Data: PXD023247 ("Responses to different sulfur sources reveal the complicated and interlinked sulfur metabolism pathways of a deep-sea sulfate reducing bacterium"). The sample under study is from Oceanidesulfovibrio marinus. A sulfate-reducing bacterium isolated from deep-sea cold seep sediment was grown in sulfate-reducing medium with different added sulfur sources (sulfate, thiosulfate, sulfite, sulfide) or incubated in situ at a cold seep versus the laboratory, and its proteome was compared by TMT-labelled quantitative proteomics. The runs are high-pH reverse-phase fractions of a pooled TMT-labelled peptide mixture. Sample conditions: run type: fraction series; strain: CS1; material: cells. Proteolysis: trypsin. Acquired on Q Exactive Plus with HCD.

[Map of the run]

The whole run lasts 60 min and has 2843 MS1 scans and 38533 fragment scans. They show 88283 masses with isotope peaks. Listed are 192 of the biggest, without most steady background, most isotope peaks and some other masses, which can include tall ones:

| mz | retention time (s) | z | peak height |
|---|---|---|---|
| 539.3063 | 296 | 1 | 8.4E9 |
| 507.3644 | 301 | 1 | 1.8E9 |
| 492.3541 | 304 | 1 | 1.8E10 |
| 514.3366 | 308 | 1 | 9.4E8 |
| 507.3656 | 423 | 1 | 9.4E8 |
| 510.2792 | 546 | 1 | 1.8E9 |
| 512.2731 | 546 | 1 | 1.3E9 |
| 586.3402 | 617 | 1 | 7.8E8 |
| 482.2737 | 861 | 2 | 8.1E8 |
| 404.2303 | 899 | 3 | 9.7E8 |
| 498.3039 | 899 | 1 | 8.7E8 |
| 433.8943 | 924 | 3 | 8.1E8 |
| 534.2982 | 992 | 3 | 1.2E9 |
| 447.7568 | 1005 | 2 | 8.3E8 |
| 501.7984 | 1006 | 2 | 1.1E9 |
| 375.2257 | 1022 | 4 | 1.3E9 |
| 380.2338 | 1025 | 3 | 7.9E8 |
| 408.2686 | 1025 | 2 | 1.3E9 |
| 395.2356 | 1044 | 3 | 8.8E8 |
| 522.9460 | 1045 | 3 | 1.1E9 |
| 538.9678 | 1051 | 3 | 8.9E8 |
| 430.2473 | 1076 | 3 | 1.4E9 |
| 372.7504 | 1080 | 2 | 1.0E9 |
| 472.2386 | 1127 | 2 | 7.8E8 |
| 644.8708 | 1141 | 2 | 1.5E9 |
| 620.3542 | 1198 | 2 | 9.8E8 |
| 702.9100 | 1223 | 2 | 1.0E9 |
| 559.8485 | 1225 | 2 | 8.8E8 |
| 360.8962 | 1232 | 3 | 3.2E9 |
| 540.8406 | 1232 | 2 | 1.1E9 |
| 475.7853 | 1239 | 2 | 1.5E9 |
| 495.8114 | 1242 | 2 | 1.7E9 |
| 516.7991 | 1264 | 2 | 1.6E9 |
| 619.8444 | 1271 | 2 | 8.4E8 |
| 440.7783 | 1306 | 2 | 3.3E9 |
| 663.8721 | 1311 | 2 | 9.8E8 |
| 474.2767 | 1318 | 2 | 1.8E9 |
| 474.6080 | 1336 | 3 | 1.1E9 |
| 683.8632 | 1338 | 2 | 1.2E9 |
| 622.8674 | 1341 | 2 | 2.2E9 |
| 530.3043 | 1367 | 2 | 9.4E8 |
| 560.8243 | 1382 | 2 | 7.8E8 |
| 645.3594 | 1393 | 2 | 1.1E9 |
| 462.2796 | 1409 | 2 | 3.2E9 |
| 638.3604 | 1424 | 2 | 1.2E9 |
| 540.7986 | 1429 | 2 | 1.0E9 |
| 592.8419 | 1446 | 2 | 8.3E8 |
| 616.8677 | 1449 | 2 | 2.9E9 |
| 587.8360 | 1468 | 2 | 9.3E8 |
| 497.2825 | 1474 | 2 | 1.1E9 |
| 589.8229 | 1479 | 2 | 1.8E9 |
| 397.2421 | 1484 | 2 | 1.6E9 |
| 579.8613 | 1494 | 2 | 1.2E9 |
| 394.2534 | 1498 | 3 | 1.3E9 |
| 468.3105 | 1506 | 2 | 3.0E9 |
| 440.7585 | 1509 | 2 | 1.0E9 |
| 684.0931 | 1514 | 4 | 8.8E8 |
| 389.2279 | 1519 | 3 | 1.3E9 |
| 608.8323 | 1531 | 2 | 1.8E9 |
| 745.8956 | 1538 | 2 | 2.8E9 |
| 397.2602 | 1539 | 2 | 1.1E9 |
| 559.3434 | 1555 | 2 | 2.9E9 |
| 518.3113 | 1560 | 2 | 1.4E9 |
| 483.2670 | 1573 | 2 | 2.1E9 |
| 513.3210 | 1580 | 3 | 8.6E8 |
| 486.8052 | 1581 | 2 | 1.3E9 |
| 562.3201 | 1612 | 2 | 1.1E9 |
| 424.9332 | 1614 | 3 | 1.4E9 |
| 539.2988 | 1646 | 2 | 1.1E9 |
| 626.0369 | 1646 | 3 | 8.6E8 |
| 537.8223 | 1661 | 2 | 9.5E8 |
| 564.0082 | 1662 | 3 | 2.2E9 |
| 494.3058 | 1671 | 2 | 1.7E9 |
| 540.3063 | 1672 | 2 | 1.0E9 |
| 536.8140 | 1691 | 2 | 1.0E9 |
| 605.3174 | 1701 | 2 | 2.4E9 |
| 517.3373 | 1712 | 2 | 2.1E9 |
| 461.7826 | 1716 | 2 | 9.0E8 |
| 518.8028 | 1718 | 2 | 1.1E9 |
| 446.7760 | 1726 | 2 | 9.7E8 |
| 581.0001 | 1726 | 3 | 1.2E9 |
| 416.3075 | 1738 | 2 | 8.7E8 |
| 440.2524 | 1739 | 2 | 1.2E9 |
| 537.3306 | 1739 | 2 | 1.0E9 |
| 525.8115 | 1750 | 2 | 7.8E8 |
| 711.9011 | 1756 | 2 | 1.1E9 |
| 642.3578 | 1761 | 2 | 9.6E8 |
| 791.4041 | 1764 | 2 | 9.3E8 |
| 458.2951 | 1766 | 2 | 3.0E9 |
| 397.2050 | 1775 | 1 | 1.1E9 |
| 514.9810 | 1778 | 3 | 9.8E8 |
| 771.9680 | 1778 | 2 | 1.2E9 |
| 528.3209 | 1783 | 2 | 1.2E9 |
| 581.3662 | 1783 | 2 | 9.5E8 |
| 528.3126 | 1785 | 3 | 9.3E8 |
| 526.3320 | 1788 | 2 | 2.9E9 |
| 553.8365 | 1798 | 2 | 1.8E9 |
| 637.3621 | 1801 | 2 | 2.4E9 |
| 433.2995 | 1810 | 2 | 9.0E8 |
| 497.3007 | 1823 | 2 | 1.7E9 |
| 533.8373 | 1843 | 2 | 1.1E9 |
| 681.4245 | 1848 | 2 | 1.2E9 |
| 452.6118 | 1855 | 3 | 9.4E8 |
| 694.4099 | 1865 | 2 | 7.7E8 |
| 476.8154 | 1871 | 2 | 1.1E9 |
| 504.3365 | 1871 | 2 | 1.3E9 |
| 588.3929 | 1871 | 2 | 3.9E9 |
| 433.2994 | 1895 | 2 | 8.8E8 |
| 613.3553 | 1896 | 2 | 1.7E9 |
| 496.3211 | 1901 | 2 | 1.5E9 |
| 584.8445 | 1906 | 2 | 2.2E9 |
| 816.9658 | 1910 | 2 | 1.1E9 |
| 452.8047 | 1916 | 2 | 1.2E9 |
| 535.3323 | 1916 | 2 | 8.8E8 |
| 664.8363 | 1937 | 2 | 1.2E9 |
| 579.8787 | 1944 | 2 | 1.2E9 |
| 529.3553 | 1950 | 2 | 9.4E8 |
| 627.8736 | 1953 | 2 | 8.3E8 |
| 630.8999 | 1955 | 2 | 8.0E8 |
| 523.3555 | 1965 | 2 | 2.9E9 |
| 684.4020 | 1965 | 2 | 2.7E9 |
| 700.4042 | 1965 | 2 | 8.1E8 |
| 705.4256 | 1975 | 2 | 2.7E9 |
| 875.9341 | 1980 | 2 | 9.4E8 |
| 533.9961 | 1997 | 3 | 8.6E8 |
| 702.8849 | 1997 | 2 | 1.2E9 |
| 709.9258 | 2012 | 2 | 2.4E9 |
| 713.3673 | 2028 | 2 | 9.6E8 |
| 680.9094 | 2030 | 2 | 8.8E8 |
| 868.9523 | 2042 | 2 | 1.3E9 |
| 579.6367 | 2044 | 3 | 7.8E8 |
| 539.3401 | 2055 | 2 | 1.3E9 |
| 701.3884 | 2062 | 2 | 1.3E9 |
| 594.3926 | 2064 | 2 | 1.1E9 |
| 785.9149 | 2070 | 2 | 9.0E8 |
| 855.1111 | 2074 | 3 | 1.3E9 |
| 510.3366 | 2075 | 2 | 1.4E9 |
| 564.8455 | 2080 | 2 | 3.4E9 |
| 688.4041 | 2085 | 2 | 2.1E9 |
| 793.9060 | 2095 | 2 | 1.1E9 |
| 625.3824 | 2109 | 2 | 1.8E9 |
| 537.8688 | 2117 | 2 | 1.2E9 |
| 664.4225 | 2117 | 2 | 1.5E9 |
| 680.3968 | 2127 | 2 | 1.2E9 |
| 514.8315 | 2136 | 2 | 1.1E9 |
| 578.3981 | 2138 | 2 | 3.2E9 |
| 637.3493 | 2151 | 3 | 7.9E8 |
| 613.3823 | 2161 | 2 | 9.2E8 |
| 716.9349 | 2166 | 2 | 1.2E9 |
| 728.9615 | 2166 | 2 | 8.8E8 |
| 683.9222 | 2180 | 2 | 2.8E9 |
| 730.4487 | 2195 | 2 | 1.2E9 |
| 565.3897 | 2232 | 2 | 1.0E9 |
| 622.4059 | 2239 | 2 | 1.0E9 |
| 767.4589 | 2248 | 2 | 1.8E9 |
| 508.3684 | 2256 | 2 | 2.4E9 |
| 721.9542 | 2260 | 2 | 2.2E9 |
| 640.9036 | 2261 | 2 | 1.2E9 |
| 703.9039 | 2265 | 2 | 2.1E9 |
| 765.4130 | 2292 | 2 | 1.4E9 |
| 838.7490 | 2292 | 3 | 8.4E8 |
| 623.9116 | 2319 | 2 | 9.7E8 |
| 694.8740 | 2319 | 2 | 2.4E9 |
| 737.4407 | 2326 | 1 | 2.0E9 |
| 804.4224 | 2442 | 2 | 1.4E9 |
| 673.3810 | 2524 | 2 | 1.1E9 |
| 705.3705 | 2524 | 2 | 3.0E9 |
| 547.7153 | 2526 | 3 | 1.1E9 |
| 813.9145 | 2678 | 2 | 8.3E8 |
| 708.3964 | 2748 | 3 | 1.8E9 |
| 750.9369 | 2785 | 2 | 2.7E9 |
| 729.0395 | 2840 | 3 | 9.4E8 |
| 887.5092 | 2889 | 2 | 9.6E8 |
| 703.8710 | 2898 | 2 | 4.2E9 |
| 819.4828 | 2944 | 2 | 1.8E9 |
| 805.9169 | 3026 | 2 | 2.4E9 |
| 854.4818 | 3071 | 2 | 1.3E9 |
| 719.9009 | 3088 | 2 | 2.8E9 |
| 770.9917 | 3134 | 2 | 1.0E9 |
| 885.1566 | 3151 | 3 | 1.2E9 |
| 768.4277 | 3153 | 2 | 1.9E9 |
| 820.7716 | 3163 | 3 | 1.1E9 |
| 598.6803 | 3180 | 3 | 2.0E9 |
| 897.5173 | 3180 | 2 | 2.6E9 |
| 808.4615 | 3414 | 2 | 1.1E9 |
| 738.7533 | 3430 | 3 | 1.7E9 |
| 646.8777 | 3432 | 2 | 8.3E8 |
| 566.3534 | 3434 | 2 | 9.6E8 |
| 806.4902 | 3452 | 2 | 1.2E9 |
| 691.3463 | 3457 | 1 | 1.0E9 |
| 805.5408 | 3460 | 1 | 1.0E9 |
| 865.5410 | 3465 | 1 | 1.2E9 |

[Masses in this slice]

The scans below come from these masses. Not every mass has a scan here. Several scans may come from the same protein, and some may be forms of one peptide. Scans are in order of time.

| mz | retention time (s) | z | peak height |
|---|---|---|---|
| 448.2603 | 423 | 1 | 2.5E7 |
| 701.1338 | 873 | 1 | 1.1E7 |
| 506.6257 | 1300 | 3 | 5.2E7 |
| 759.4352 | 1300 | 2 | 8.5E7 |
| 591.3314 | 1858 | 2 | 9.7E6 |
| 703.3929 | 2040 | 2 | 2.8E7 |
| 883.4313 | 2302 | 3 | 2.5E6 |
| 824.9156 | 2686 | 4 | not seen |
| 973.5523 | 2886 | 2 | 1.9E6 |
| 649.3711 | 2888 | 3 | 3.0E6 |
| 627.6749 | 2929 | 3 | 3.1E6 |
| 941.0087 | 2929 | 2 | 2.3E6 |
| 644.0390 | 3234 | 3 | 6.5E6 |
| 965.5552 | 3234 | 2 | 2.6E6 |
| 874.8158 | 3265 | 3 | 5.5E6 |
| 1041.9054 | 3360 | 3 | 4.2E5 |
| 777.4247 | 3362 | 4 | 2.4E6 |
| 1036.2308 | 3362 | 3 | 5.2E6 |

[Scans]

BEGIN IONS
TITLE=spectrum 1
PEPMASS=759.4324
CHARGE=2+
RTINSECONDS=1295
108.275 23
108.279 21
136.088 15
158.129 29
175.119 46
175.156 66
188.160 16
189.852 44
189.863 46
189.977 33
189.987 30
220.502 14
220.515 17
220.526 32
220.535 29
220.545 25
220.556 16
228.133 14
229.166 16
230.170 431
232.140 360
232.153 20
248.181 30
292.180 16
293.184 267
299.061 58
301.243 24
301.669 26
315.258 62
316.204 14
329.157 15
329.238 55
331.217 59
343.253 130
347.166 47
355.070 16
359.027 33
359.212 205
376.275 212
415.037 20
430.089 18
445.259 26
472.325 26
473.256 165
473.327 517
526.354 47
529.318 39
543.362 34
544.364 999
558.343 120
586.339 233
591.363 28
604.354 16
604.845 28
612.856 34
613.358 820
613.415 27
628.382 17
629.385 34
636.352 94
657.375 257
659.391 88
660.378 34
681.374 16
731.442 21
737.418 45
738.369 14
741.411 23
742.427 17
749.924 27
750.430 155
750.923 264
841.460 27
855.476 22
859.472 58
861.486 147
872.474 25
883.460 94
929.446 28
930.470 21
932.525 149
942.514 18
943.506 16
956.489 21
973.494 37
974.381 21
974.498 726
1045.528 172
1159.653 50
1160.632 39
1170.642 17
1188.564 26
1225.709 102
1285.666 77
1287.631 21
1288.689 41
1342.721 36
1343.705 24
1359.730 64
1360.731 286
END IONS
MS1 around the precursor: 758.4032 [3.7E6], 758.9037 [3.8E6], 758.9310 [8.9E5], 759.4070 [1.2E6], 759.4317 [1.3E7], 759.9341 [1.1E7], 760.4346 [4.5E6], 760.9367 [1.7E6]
What each peak is: {"228.133": "internal NL", "230.170": "whole tag", "331.217": "a1", "359.212": "b1", "376.275": "y1", "445.259": "a2", "473.256": "b2", "473.327": "y2", "526.354": "y3-H2O", "544.364": "y3", "558.343": "a3", "586.339": "b3", "629.385": "a4", "657.375": "b4", "659.391": "y4", "742.427": "y5-H2O", "750.430": "prec-H2O 2+", "750.923": "prec-NH3 2+", "841.460": "b6-H2O", "859.472": "b6", "861.486": "y6", "932.525": "y7", "956.489": "b7-H2O", "974.498": "b7", "1045.528": "b8", "1159.653": "y9"}
Leading candidate: [TMT6plex]-ENLATTDAPK[TMT6plex]
Certainty: very strong

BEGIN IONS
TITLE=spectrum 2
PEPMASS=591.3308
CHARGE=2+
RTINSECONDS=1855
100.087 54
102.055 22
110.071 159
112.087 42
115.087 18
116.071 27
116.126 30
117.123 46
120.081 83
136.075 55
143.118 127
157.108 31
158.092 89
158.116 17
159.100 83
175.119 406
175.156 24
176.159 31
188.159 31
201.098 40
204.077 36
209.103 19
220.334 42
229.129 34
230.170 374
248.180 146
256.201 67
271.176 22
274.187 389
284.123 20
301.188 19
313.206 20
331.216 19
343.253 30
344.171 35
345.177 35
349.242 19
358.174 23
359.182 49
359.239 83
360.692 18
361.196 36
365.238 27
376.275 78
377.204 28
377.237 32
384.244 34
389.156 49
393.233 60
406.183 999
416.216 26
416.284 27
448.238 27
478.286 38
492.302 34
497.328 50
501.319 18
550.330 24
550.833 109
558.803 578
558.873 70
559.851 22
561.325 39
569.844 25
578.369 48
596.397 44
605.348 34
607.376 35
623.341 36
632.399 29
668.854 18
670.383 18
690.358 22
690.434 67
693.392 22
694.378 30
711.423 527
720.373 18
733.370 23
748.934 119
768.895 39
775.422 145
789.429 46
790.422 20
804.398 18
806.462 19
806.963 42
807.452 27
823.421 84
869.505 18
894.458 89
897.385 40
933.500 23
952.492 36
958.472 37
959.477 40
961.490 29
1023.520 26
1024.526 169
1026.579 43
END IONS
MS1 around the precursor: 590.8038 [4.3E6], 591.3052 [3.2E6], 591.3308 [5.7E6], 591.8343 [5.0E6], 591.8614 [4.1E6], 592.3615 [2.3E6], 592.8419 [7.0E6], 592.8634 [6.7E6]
What each peak is: {"102.055": "immonium E", "112.087": "immonium R-NH3", "136.075": "immonium Y", "157.108": "y1-H2O", "158.092": "y1-NH3", "175.119": "y1", "230.170": "whole tag", "271.176": "y2-NH3", "359.239": "y3", "365.238": "a1", "393.233": "b1", "492.302": "b2", "623.341": "b3", "690.358": "y6", "694.378": "b4", "789.429": "y7", "823.421": "b5", "894.458": "b6"}
Leading candidate: [TMT6plex]-YVMAEAIR
Certainty: strong

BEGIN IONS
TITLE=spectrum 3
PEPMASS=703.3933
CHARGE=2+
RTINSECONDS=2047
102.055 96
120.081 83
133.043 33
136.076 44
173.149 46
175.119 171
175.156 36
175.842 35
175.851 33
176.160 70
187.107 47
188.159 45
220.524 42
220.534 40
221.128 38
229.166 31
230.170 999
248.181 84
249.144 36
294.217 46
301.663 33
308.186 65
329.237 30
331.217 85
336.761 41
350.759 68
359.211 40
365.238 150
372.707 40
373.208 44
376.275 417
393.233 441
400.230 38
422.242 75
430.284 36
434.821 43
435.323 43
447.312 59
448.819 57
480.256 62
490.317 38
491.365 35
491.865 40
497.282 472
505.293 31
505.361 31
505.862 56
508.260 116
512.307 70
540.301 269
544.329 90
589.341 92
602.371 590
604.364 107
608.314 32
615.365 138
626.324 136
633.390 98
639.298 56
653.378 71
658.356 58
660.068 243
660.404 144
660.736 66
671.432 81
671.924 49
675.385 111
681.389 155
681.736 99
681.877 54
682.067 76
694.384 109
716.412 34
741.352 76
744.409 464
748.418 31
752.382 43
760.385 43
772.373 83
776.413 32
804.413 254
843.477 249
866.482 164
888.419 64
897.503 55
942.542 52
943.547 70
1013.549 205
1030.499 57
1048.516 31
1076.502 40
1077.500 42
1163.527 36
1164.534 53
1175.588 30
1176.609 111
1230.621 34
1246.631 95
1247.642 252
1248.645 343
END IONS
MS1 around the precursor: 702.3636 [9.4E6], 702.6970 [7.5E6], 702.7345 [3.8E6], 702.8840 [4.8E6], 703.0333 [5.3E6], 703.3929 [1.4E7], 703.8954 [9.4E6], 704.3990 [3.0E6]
What each peak is: {"102.055": "immonium E", "120.081": "immonium F", "136.076": "immonium Y", "230.170": "whole tag", "365.238": "a1", "376.275": "y1", "393.233": "b1", "512.307": "a2", "540.301": "b2", "602.371": "y3", "694.384": "prec-H2O 2+", "776.413": "a4", "804.413": "b4", "866.482": "y5", "1013.549": "y6", "1030.499": "b6"}
Leading candidate: [TMT6plex]-YFYTPEK[TMT6plex]
Certainty: moderate
Apparently also in the isolation window: [TMT6plex]-TVNAEVVSSTFDEPPQR/3 at m/z 702.36, with y1 175.119, y3 400.230, b2 430.284, y4 497.282, b3 544.329, b4 615.365, y5 626.324, y6 741.352, b5 744.409, b6 843.477, y7 888.419, b7 942.542, y9 1076.502, y10 1163.527

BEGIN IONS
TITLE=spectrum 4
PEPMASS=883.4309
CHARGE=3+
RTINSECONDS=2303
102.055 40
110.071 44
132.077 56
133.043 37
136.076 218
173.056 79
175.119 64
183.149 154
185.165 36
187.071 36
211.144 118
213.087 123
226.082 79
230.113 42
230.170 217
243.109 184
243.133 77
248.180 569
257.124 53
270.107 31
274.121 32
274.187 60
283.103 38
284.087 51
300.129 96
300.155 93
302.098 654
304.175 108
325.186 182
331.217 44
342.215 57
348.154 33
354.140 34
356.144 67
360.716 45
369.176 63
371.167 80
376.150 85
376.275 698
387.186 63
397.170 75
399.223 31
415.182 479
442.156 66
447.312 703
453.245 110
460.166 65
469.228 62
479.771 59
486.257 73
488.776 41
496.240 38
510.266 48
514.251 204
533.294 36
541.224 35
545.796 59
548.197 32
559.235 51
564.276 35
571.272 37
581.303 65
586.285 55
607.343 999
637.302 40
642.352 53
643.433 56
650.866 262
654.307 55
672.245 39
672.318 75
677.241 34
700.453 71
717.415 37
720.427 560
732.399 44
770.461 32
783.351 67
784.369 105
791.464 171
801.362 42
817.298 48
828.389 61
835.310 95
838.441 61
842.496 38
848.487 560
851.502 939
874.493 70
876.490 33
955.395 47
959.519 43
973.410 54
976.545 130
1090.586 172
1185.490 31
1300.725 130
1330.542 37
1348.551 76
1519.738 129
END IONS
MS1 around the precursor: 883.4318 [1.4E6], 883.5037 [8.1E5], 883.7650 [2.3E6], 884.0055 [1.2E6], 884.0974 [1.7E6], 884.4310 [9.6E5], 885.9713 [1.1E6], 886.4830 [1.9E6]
What each peak is: {"102.055": "immonium E", "133.043": "immonium C(cam)", "136.076": "immonium Y", "173.056": "b2", "183.149": "internal PI-CO", "187.071": "internal GE", "211.144": "internal PI", "213.087": "internal DP", "230.170": "whole tag", "243.109": "internal NQ", "243.133": "internal EL", "257.124": "internal QGA", "270.107": "internal GDP", "274.121": "internal LC[Carbamidomethyl]", "284.087": "b3-H2O", "300.129": "internal NQG", "300.155": "internal GEL", "302.098": "b3", "304.175": "y3 2+", "325.186": "internal PIN", "360.716": "y4 2+", "371.167": "internal NQGA", "376.150": "internal PDY", "376.275": "y1", "387.186": "a4", "397.170": "b4-H2O", "399.223": "internal GELV", "415.182": "b4", "447.312": "y2", "453.245": "internal PINQ", "486.257": "a5", "488.776": "y7 2+", "496.240": "b5-H2O", "510.266": "internal PINQG", "514.251": "b5", "545.796": "y8 2+", "571.272": "b6", "581.303": "internal PINQGA", "586.285": "internal PDYPI", "607.343": "y3", "642.352": "y10-NH3 2+", "650.866": "y10 2+", "654.307": "b7-H2O", "672.318": "b7", "720.427": "y4", "732.399": "y11 2+", "783.351": "b8-H2O", "791.464": "y5", "801.362": "b8", "838.441": "y13 2+", "848.487": "y6", "955.395": "b10-H2O", "959.519": "y7-NH3", "973.410": "b10", "976.545": "y7", "1090.586": "y8", "1185.490": "b12", "1300.725": "y10", "1330.542": "b13-H2O", "1348.551": "b13"}
Leading candidate: DGELVGTEGDPDYPINQGALC[Carbamidomethyl]AK[TMT6plex]
Certainty: very strong

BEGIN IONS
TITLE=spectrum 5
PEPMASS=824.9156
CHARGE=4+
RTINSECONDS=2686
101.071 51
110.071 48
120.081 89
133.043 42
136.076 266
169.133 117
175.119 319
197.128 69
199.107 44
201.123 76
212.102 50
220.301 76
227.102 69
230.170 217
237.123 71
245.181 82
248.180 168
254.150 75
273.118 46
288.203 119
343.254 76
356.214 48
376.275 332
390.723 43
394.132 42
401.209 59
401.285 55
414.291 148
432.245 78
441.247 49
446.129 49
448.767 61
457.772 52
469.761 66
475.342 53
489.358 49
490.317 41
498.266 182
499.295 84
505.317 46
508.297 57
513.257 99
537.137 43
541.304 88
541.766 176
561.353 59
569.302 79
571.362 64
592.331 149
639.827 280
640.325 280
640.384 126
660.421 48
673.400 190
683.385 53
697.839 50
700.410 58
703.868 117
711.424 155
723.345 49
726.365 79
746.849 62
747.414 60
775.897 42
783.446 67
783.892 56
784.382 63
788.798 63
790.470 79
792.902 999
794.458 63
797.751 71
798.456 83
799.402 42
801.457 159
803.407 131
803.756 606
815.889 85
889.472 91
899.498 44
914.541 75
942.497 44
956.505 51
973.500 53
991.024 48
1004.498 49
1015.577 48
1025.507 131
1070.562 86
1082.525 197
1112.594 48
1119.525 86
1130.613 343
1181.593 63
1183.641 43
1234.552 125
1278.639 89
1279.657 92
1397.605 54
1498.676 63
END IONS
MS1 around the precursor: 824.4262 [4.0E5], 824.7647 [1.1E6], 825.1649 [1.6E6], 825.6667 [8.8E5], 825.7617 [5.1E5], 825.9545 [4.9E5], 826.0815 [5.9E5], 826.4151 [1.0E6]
What each peak is: {"101.071": "immonium Q", "136.076": "immonium Y", "175.119": "y1", "230.170": "whole tag", "273.118": "internal TGN", "288.203": "y2", "343.254": "b1", "401.285": "y3", "414.291": "b2", "640.384": "b4", "673.400": "y6", "711.424": "b5", "798.456": "b6", "889.472": "y8", "899.498": "b7", "1004.498": "y9", "1070.562": "b9", "1119.525": "y10", "1183.641": "b10", "1234.552": "y11", "1397.605": "y12", "1498.676": "y13"}
Leading candidate: [TMT6plex]-LAPEASTGNISLQTSVTYDDDSEGNTLIR
Certainty: very strong

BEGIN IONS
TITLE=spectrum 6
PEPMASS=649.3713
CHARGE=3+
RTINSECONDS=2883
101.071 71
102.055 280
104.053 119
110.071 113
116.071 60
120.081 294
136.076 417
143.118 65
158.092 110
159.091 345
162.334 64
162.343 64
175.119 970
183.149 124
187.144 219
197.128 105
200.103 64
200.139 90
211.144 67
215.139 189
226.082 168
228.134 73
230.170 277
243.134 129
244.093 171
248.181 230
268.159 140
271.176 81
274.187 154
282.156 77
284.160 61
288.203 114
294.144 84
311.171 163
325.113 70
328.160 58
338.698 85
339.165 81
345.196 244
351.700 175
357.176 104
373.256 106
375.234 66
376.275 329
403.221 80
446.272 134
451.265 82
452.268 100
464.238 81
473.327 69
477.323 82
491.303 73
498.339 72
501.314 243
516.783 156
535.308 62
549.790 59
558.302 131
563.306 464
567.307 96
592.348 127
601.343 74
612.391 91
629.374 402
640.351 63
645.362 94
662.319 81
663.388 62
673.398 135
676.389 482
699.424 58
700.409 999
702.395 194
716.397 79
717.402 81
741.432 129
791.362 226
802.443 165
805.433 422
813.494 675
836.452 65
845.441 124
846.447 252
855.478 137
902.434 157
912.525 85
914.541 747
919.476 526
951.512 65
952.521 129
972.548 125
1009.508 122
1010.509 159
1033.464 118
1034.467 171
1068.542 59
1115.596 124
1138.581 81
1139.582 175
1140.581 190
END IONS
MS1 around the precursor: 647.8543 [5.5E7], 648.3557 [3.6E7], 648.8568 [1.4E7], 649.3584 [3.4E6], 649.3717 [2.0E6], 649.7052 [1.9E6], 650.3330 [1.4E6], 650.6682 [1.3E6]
What each peak is: {"101.071": "immonium Q", "102.055": "immonium E", "104.053": "immonium M", "158.092": "y1-NH3", "175.119": "y1", "230.170": "whole tag", "274.187": "y2", "328.160": "internal AQQ", "339.165": "internal LEN-H2O", "357.176": "internal LEN", "373.256": "y3", "464.238": "b2", "501.314": "y4", "535.308": "a3", "563.306": "b3", "612.391": "b4-CH4SO", "629.374": "y5", "676.389": "b4", "700.409": "y6", "741.432": "b5-CH4SO", "805.433": "b5", "813.494": "y7", "855.478": "b6-CH4SO", "914.541": "y8", "919.476": "b6", "1115.596": "b8-H2O"}
Leading candidate: [TMT6plex]-M[Oxidation]SVLENLTIAQQVVR
Certainty: very strong

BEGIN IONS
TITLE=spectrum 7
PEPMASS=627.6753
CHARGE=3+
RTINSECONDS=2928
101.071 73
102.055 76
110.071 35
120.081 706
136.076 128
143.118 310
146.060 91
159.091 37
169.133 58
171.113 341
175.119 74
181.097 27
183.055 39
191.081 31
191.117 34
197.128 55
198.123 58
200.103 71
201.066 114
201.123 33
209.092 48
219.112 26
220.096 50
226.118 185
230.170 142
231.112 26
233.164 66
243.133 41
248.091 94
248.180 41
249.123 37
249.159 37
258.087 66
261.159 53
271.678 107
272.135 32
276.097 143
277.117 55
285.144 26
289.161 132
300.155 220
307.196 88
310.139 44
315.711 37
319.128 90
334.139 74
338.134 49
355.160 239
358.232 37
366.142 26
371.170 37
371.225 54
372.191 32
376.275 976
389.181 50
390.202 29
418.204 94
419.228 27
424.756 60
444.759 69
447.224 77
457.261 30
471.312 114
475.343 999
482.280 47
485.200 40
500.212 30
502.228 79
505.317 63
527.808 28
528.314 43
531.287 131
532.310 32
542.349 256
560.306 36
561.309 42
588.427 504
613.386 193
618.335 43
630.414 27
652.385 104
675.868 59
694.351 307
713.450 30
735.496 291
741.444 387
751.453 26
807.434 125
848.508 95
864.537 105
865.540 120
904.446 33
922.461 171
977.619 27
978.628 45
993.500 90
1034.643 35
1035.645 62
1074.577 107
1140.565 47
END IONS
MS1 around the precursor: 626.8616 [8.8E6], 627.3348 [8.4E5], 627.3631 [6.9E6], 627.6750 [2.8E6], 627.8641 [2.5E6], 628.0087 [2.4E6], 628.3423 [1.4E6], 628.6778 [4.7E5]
What each peak is: {"101.071": "immonium Q", "102.055": "immonium E", "120.081": "immonium F", "136.076": "immonium Y", "175.119": "y1", "230.170": "whole tag", "272.135": "y2-NH3", "289.161": "y2", "300.155": "internal ADI", "334.139": "internal FAD", "358.232": "b1", "418.204": "y3", "447.224": "y11 3+", "471.312": "b2", "531.287": "y4", "542.349": "b3", "613.386": "b4", "694.351": "y5", "713.450": "a5", "741.444": "b5", "807.434": "y6", "904.446": "y7-H2O", "922.461": "y7", "993.500": "y8", "1074.577": "b8", "1140.565": "y9"}
Leading candidate: [TMT6plex]-QLAAQFADIYLENR
Certainty: very strong

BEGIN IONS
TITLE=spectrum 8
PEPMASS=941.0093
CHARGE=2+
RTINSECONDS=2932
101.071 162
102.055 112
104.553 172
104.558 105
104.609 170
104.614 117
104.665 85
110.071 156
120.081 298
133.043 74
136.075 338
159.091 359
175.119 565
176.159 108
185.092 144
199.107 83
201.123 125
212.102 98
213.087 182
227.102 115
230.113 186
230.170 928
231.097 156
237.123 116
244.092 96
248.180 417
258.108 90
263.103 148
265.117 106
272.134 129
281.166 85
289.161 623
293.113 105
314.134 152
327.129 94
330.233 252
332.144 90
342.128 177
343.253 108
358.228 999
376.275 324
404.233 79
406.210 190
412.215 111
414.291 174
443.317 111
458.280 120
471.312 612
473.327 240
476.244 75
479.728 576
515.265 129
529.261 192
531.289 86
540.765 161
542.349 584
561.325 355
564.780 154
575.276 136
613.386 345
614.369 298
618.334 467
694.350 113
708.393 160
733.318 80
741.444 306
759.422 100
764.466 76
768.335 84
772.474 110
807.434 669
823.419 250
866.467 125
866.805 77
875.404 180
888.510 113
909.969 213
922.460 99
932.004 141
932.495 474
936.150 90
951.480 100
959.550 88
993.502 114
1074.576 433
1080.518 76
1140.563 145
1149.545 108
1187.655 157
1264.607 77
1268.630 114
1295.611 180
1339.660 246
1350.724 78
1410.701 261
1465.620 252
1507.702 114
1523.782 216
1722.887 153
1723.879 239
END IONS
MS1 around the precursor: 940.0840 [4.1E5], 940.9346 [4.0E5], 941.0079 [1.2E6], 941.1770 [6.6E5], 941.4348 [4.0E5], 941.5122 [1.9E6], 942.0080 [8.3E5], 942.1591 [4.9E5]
The same neutral mass as scan 7, in a different charge state and at about the same time. Shared peaks include scan 7's y1, y2, y4, y5, y6, y7, y8 and y9.
What each peak is: {"101.071": "immonium Q", "102.055": "immonium E", "120.081": "immonium F", "136.075": "immonium Y", "175.119": "y1", "230.170": "whole tag", "244.092": "internal EN", "272.134": "y2-NH3", "289.161": "y2", "330.233": "a1", "358.228": "b1", "443.317": "a2", "471.312": "b2", "531.289": "y4", "542.349": "b3", "613.386": "b4", "694.350": "y5", "741.444": "b5", "807.434": "y6", "888.510": "b6", "922.460": "y7", "932.004": "prec-H2O 2+", "932.495": "prec-NH3 2+", "959.550": "b7", "993.502": "y8", "1074.576": "b8", "1140.563": "y9", "1187.655": "b9", "1268.630": "y10", "1339.660": "y11", "1350.724": "b10", "1410.701": "y12", "1523.782": "y13"}
Leading candidate: [TMT6plex]-QLAAQFADIYLENR
Certainty: very strong

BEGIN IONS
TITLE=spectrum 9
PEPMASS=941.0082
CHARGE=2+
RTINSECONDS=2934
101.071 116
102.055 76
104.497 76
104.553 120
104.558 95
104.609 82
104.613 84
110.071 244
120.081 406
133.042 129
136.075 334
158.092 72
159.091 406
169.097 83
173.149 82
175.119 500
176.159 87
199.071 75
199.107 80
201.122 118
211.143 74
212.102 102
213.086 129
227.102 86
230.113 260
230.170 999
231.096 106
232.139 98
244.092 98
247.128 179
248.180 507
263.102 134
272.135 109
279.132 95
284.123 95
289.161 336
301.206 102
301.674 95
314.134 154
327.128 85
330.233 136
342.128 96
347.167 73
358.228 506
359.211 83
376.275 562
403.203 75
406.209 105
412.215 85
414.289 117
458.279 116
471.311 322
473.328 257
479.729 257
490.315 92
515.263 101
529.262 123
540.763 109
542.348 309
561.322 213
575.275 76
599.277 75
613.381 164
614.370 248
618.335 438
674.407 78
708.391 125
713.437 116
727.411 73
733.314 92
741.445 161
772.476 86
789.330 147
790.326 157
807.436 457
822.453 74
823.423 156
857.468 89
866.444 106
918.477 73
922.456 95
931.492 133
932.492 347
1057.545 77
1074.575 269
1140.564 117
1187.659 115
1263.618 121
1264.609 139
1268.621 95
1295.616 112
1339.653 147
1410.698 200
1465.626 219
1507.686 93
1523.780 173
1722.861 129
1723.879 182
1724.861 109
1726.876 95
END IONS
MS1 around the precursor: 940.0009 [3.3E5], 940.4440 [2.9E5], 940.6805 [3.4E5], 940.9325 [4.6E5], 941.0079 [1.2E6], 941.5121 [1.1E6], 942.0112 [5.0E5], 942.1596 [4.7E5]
Same precursor as scan 8 and at about the same time. Shared peaks include scan 8's y2, y6, y7, y9, y10, y11, y12 and y13.
What each peak is: {"101.071": "immonium Q", "102.055": "immonium E", "120.081": "immonium F", "136.075": "immonium Y", "158.092": "y1-NH3", "175.119": "y1", "230.170": "whole tag", "272.135": "y2-NH3", "289.161": "y2", "330.233": "a1", "347.167": "internal AQF", "358.228": "b1", "471.311": "b2", "542.348": "b3", "613.381": "b4", "741.445": "b5", "807.436": "y6", "922.456": "y7", "932.492": "prec-NH3 2+", "1057.545": "b8-NH3", "1074.575": "b8", "1140.564": "y9", "1187.659": "b9", "1268.621": "y10", "1339.653": "y11", "1410.698": "y12", "1523.780": "y13"}
Leading candidate: [TMT6plex]-QLAAQFADIYLENR
Certainty: very strong

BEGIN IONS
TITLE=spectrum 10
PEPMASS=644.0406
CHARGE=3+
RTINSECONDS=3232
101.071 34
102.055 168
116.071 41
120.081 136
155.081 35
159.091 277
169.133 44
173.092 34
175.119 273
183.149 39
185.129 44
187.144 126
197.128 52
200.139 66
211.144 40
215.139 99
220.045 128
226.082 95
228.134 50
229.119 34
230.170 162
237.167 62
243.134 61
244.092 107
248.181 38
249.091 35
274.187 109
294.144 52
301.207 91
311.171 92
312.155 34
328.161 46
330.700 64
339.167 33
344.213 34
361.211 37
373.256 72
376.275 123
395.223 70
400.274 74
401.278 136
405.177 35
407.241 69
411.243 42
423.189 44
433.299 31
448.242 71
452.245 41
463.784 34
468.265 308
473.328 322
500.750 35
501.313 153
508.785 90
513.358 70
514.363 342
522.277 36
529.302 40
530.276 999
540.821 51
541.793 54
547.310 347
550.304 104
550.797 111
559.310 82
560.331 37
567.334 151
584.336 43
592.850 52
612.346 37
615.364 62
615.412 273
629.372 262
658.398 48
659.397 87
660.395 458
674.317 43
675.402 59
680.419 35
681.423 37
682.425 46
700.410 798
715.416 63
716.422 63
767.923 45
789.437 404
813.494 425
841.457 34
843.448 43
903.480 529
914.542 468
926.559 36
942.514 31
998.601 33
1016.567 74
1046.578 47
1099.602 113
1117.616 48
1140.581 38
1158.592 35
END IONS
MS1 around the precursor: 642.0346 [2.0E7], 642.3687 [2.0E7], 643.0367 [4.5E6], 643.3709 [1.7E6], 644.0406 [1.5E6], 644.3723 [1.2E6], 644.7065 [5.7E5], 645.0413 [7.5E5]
Relative to scan 6, this peptide measures about 15.99 Da lighter. The peaks in common include scan 6's y1, y2, y3, y4, y5, y6, y7 and y8. Moved by the same mass: scan 6's b2 to 448.242, b3 to 547.310, b4 to 660.395, b5 to 789.437, b6 to 903.480.
What each peak is: {"101.071": "immonium Q", "102.055": "immonium E", "175.119": "y1", "230.170": "whole tag", "274.187": "y2", "328.161": "internal AQQ", "361.211": "b1", "373.256": "y3", "448.242": "b2", "501.313": "y4", "529.302": "b3-H2O", "547.310": "b3", "612.346": "y5-NH3", "629.372": "y5", "660.395": "b4", "700.410": "y6", "789.437": "b5", "813.494": "y7", "903.480": "b6", "914.542": "y8", "1016.567": "b7", "1099.602": "b8-H2O", "1117.616": "b8"}
Leading candidate: [TMT6plex]-MSVLENLTIAQQVVR
Certainty: very strong

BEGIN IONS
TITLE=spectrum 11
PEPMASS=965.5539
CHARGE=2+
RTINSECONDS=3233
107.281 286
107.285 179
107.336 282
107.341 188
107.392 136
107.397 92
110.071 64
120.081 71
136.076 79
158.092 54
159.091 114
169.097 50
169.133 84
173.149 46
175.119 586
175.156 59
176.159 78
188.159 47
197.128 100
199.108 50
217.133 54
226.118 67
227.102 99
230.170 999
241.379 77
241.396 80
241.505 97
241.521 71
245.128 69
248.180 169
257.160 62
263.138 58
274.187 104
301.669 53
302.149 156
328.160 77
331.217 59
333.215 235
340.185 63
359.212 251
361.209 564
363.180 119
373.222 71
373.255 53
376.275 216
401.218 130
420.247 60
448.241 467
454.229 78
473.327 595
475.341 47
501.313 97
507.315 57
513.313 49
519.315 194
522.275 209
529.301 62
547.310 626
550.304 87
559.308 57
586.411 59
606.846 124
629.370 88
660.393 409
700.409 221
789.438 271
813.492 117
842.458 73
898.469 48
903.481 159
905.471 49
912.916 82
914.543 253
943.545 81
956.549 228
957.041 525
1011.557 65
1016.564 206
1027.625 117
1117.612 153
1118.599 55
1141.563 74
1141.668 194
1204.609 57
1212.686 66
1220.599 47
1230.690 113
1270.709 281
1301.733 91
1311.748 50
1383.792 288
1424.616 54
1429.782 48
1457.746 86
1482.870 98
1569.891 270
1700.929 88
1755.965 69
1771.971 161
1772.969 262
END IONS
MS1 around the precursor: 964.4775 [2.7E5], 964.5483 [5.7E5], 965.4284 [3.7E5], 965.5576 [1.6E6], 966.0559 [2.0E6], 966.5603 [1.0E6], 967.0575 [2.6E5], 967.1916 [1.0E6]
The same neutral mass as scan 10, in a different charge state and at about the same time. Shared peaks include that scan's y1, y2, y3, y4, y5, y6, y7 and y8.
What each peak is: {"158.092": "y1-NH3", "175.119": "y1", "230.170": "whole tag", "257.160": "y2-NH3", "274.187": "y2", "328.160": "internal AQQ", "333.215": "a1", "361.209": "b1", "373.255": "y3", "420.247": "a2", "448.241": "b2", "501.313": "y4", "519.315": "a3", "529.301": "b3-H2O", "547.310": "b3", "629.370": "y5", "660.393": "b4", "700.409": "y6", "789.438": "b5", "813.492": "y7", "903.481": "b6", "914.543": "y8", "956.549": "prec-H2O 2+", "957.041": "prec-NH3 2+", "1016.564": "b7", "1027.625": "y9", "1117.612": "b8", "1141.668": "y10", "1212.686": "b9-H2O", "1230.690": "b9", "1270.709": "y11", "1301.733": "b10", "1383.792": "y12", "1429.782": "b11", "1482.870": "y13", "1569.891": "y14"}
Leading candidate: [TMT6plex]-MSVLENLTIAQQVVR
Certainty: very strong

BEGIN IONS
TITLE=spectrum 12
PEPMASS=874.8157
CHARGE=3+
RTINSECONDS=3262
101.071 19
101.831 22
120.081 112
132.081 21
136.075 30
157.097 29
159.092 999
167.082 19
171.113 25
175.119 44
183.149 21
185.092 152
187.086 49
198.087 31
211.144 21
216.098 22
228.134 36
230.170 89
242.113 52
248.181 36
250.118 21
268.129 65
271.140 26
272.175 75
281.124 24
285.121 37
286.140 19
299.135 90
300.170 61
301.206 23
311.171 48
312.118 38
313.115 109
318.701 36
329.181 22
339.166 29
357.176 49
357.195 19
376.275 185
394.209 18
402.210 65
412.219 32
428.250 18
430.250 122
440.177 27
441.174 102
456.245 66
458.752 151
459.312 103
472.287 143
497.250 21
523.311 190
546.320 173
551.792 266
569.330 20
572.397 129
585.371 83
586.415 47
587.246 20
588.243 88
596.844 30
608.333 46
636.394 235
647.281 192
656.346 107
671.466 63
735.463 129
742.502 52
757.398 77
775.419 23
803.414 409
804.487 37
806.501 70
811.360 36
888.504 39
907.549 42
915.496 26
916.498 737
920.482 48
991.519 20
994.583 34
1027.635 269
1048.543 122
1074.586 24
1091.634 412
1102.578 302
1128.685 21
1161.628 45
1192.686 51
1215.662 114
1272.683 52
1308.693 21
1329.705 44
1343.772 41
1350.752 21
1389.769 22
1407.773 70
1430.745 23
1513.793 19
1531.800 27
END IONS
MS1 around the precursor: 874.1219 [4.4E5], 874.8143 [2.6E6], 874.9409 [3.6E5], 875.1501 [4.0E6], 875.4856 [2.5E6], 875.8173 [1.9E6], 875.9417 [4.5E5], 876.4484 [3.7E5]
What each peak is: {"120.081": "immonium F", "157.097": "internal PS-CO", "159.092": "immonium W", "167.082": "internal PS-H2O", "171.113": "internal IG", "185.092": "internal PS", "198.087": "internal GGT-H2O", "216.098": "internal GGT", "228.134": "internal IGG", "230.170": "whole tag", "268.129": "internal TPS-H2O", "272.175": "internal IW-CO", "286.140": "internal TPS", "300.170": "internal IW", "301.206": "b1", "318.701": "y3 2+", "329.181": "internal IGGT", "357.176": "internal GTTP", "357.195": "internal WIG", "376.275": "y1", "430.250": "b2", "456.245": "internal PSTAV", "459.312": "y2-CH4SO", "523.311": "y2", "546.320": "y8 2+", "569.330": "internal PSTAVI", "572.397": "y3-CH4SO", "596.844": "y9 2+", "636.394": "y3", "656.346": "b4", "671.466": "y4-CH4SO", "735.463": "y4", "742.502": "y5-CH4SO", "775.419": "a5", "803.414": "b5", "806.501": "y5", "888.504": "a6", "907.549": "y6", "916.498": "b6", "994.583": "y7", "1027.635": "y8-CH4SO", "1074.586": "a7", "1091.634": "y8", "1102.578": "b7", "1128.685": "y9-CH4SO", "1192.686": "y9", "1215.662": "b8", "1272.683": "b9", "1329.705": "b10", "1343.772": "y12-CH4SO", "1350.752": "y11", "1389.769": "y12-H2O", "1407.773": "y12", "1430.745": "b11", "1513.793": "b12-H2O", "1531.800": "b12"}
Leading candidate: [TMT6plex]-AEPEFIWIGGTTPSTAVIM[Oxidation]K[TMT6plex]
Certainty: very strong

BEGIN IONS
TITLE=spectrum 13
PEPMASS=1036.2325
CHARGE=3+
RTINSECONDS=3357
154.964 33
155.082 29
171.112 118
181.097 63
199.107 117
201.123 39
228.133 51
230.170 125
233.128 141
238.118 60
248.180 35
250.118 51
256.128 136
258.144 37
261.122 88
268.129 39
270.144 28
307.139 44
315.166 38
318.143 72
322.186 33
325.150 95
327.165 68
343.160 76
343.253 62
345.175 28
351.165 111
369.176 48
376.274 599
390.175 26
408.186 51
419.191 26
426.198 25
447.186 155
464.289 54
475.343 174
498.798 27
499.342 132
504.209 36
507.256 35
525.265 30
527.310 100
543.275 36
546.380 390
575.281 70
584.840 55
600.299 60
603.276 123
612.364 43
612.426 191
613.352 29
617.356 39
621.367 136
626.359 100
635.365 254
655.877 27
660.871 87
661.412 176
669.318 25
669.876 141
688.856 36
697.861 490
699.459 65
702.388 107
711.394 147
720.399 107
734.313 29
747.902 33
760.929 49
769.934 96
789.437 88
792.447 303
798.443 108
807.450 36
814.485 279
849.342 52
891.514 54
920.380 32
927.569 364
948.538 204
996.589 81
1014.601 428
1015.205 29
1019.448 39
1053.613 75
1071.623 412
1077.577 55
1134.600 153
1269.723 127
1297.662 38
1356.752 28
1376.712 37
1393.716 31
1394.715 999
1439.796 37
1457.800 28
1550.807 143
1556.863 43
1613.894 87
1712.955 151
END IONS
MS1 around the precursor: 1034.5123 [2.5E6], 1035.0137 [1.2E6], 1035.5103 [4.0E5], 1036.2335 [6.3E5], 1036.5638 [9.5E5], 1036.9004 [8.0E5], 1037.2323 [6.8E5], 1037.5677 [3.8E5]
What each peak is: {"155.082": "internal GP", "171.112": "internal AV", "181.097": "internal PT-H2O", "199.107": "internal PT", "201.123": "internal IS", "230.170": "whole tag", "233.128": "internal PY-CO", "238.118": "internal GPT-H2O", "256.128": "internal GPT", "258.144": "internal LSG", "261.122": "internal PY", "318.143": "internal PYG", "343.160": "internal SGPT", "343.253": "b1", "345.175": "internal STVG", "376.274": "y1", "447.186": "internal PYGE", "475.343": "y2", "499.342": "b3", "504.209": "internal PYGEG", "543.275": "internal PTSTVG", "546.380": "y3", "603.276": "internal PYGEGV", "612.426": "b4", "661.412": "y4", "688.856": "y11-H2O 2+", "697.861": "y11 2+", "699.459": "b5", "792.447": "y5", "814.485": "b6", "891.514": "y6", "927.569": "b7", "948.538": "y7", "996.589": "b8-H2O", "1014.601": "b8", "1053.613": "b9-H2O", "1071.623": "b9", "1077.577": "y8", "1134.600": "y9", "1269.723": "b11", "1297.662": "y10", "1356.752": "b12", "1376.712": "y11-H2O", "1394.715": "y11", "1439.796": "b13-H2O", "1457.800": "b13", "1550.807": "y13", "1556.863": "b14", "1613.894": "b15", "1712.955": "b16"}
Leading candidate: [TMT6plex]-IGVISDLSGPTSTVGVPYGEGVMDAVK[TMT6plex]
Certainty: very strong

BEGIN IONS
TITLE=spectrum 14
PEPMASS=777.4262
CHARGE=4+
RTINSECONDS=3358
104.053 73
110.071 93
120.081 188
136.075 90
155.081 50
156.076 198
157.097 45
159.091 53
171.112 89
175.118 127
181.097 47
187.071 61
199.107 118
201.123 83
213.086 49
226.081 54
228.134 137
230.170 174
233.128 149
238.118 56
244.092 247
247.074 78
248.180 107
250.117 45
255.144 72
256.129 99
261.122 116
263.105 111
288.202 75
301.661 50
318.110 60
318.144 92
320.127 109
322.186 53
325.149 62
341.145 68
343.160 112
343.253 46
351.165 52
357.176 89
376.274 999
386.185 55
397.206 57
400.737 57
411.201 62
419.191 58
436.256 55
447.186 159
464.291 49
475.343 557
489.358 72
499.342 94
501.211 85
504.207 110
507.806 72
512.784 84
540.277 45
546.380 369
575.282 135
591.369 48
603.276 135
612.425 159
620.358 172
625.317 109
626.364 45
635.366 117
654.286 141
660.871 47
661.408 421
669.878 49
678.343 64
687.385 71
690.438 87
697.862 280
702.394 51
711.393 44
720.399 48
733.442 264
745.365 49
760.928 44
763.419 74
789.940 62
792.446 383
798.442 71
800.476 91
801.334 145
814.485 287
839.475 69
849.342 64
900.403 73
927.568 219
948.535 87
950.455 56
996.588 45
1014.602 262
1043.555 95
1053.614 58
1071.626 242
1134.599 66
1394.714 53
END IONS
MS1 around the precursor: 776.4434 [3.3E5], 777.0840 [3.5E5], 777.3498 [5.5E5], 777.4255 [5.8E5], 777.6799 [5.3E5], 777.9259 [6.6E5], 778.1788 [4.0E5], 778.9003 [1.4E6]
Same neutral mass as scan 13, in a different charge state and at about the same time. The peaks in common include scan 13's y2, y3, y4, y5, y7, y9, y11 and y11 2+.
What each peak is: {"104.053": "immonium M", "136.075": "immonium Y", "155.081": "internal GP", "157.097": "internal GV", "171.112": "internal AV", "181.097": "internal PT-H2O", "187.071": "internal GE", "199.107": "internal PT", "201.123": "internal IS", "226.081": "internal GEG-H2O", "230.170": "whole tag", "233.128": "internal PY-CO", "238.118": "internal GPT-H2O", "244.092": "internal GEG", "247.074": "internal MD", "256.129": "internal GPT", "261.122": "internal PY", "318.110": "internal MDA", "318.144": "internal PYG", "343.160": "internal SGPT", "343.253": "b1", "376.274": "y1", "447.186": "internal PYGE", "475.343": "y2", "499.342": "b3", "504.207": "internal PYGEG", "546.380": "y3", "603.276": "internal PYGEGV", "612.425": "b4", "661.408": "y4", "697.862": "y11 2+", "792.446": "y5", "814.485": "b6", "927.568": "b7", "948.535": "y7", "996.588": "b8-H2O", "1014.602": "b8", "1053.614": "b9-H2O", "1071.626": "b9", "1134.599": "y9", "1394.714": "y11"}
Leading candidate: [TMT6plex]-IGVISDLSGPTSTVGVPYGEGVMDAVK[TMT6plex]
Certainty: very strong

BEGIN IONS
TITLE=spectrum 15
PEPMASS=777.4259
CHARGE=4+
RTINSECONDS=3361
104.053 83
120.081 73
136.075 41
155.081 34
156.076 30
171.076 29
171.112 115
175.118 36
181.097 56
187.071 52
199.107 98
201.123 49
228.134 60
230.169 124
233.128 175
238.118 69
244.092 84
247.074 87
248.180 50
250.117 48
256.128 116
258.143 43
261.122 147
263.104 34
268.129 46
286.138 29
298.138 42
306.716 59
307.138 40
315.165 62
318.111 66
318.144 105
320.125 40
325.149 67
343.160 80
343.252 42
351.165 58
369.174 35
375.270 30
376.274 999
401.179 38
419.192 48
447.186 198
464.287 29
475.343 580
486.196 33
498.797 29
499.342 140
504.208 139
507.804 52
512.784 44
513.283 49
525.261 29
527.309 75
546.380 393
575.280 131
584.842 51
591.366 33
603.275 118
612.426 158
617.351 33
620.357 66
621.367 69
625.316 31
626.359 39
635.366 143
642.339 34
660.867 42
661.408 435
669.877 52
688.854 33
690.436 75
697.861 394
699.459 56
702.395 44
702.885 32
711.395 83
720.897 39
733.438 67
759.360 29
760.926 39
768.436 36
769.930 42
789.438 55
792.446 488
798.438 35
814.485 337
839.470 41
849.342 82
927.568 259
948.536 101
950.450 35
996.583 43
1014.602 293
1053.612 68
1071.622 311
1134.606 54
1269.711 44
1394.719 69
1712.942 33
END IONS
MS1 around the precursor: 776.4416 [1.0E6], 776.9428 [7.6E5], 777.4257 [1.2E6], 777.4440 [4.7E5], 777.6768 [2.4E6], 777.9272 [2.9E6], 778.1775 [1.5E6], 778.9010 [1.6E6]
Same neutral mass as scan 13, in a different charge state and at about the same time. The peaks in common include scan 13's y2, y3, y4, y5, y7, y9, y11 and y11 2+.
What each peak is: {"104.053": "immonium M", "136.075": "immonium Y", "155.081": "internal GP", "171.112": "internal AV", "181.097": "internal PT-H2O", "187.071": "internal GE", "199.107": "internal PT", "201.123": "internal IS", "230.169": "whole tag", "233.128": "internal PY-CO", "238.118": "internal GPT-H2O", "244.092": "internal GEG", "247.074": "internal MD", "256.128": "internal GPT", "258.143": "internal LSG", "261.122": "internal PY", "268.129": "internal PTS-H2O", "286.138": "internal PTS", "318.111": "internal MDA", "318.144": "internal PYG", "343.160": "internal SGPT", "343.252": "b1", "376.274": "y1", "447.186": "internal PYGE", "475.343": "y2", "499.342": "b3", "504.208": "internal PYGEG", "546.380": "y3", "603.275": "internal PYGEGV", "612.426": "b4", "661.408": "y4", "688.854": "y11-H2O 2+", "697.861": "y11 2+", "699.459": "b5", "792.446": "y5", "814.485": "b6", "927.568": "b7", "948.536": "y7", "996.583": "b8-H2O", "1014.602": "b8", "1053.612": "b9-H2O", "1071.622": "b9", "1134.606": "y9", "1269.711": "b11", "1394.719": "y11"}
Leading candidate: [TMT6plex]-IGVISDLSGPTSTVGVPYGEGVMDAVK[TMT6plex]
Certainty: very strong

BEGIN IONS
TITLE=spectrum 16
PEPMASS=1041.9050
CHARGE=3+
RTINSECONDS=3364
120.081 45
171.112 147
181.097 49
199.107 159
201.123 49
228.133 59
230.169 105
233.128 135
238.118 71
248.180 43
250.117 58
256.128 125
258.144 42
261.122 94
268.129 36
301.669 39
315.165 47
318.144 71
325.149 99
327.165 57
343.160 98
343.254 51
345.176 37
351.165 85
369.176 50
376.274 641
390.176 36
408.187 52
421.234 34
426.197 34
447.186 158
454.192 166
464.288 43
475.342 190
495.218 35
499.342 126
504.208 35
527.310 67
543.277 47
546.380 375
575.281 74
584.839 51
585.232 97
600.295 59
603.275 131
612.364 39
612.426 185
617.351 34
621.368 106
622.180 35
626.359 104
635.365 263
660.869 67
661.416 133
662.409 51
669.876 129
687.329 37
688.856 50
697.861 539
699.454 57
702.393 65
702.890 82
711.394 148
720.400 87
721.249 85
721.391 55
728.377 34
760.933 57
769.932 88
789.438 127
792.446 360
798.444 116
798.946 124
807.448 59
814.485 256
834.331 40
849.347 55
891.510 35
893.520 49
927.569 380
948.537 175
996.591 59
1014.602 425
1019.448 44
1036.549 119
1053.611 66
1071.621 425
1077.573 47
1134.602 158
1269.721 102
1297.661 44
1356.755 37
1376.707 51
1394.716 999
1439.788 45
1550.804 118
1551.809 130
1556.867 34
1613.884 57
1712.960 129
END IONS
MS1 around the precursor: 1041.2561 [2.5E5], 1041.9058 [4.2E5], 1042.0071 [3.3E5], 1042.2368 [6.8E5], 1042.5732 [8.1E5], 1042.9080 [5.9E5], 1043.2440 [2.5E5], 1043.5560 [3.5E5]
What each peak is: {"230.169": "whole tag", "238.118": "internal GPT-H2O", "256.128": "internal GPT", "258.144": "internal LSG", "343.160": "internal SGPT", "343.254": "b1", "345.176": "internal STVG", "376.274": "y1", "475.342": "y2", "499.342": "b3", "543.277": "internal PTSTVG", "546.380": "y3", "612.426": "b4", "699.454": "b5", "792.446": "y5", "814.485": "b6", "891.510": "y6", "927.569": "b7", "948.537": "y7", "996.591": "b8-H2O", "1014.602": "b8", "1053.611": "b9-H2O", "1071.621": "b9", "1077.573": "y8", "1134.602": "y9", "1269.721": "b11", "1297.661": "y10", "1356.755": "b12", "1439.788": "b13-H2O", "1556.867": "b14", "1613.884": "b15", "1712.960": "b16"}
Leading candidate: [TMT6plex]-IGVISDLSGPTSTVGVP[Oxidation]YGEGVMDAVK[TMT6plex] as its M+1 isotope
Certainty: strong

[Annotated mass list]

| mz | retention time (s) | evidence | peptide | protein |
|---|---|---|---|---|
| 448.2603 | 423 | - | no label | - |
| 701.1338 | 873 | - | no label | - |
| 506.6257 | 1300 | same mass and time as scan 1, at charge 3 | [TMT6plex]-ENLATTDAPK[TMT6plex] | ABC transporter substrate-binding protein (A0ABX6NNF5) |
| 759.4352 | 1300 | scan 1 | [TMT6plex]-ENLATTDAPK[TMT6plex] | ABC transporter substrate-binding protein (A0ABX6NNF5) |
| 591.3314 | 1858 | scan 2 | [TMT6plex]-YVMAEAIR | ABC transporter substrate-binding protein (A0ABX6NNF5) |
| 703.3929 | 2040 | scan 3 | [TMT6plex]-YFYTPEK[TMT6plex] (uncertain) | Amino acid ABC transporter ATP-binding protein (A0A6P1ZD02), if the peptide is right |
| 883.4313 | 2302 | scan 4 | DGELVGTEGDPDYPINQGALC[Carbamidomethyl]AK[TMT6plex] | fdnG |
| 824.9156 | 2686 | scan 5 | [TMT6plex]-LAPEASTGNISLQTSVTYDDDSEGNTLIR | ABC transporter substrate-binding protein (A0ABX6NNF5) |
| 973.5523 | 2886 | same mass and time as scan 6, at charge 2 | [TMT6plex]-M[Oxidation]SVLENLTIAQQVVR | Amino acid ABC transporter ATP-binding protein (A0A6P1ZD02) |
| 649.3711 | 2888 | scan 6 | [TMT6plex]-M[Oxidation]SVLENLTIAQQVVR | Amino acid ABC transporter ATP-binding protein (A0A6P1ZD02) |
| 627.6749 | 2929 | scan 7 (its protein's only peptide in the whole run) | [TMT6plex]-QLAAQFADIYLENR | LacI family DNA-binding transcriptional regulator (A0ABX6NDW7) (rests on one peptide) |
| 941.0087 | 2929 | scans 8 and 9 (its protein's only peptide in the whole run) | [TMT6plex]-QLAAQFADIYLENR | LacI family DNA-binding transcriptional regulator (A0ABX6NDW7) (rests on one peptide) |
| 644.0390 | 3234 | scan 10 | [TMT6plex]-MSVLENLTIAQQVVR | Amino acid ABC transporter ATP-binding protein (A0A6P1ZD02) |
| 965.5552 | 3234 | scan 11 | [TMT6plex]-MSVLENLTIAQQVVR | Amino acid ABC transporter ATP-binding protein (A0A6P1ZD02) |
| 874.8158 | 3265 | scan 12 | [TMT6plex]-AEPEFIWIGGTTPSTAVIM[Oxidation]K[TMT6plex] | ABC transporter substrate-binding protein (A0ABX6NNF5) |
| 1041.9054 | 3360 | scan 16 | [TMT6plex]-IGVISDLSGPTSTVGVP[Oxidation]YGEGVMDAVK[TMT6plex] as its M+1 isotope | ABC transporter substrate-binding protein (A0ABX6NNF5) |
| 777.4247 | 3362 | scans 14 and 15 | [TMT6plex]-IGVISDLSGPTSTVGVPYGEGVMDAVK[TMT6plex] | ABC transporter substrate-binding protein (A0ABX6NNF5) |
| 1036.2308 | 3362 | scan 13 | [TMT6plex]-IGVISDLSGPTSTVGVPYGEGVMDAVK[TMT6plex] | ABC transporter substrate-binding protein (A0ABX6NNF5) |

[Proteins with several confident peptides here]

- Scans 1, 2, 5, 12, 13, 14, 15 and 16: 5 peptides of ABC transporter substrate-binding protein (E8L03_20535, A0ABX6NNF5). These scans cover residues 42-68, 170-179, 231-250, 275-303 and 323-330 of its 402 residues.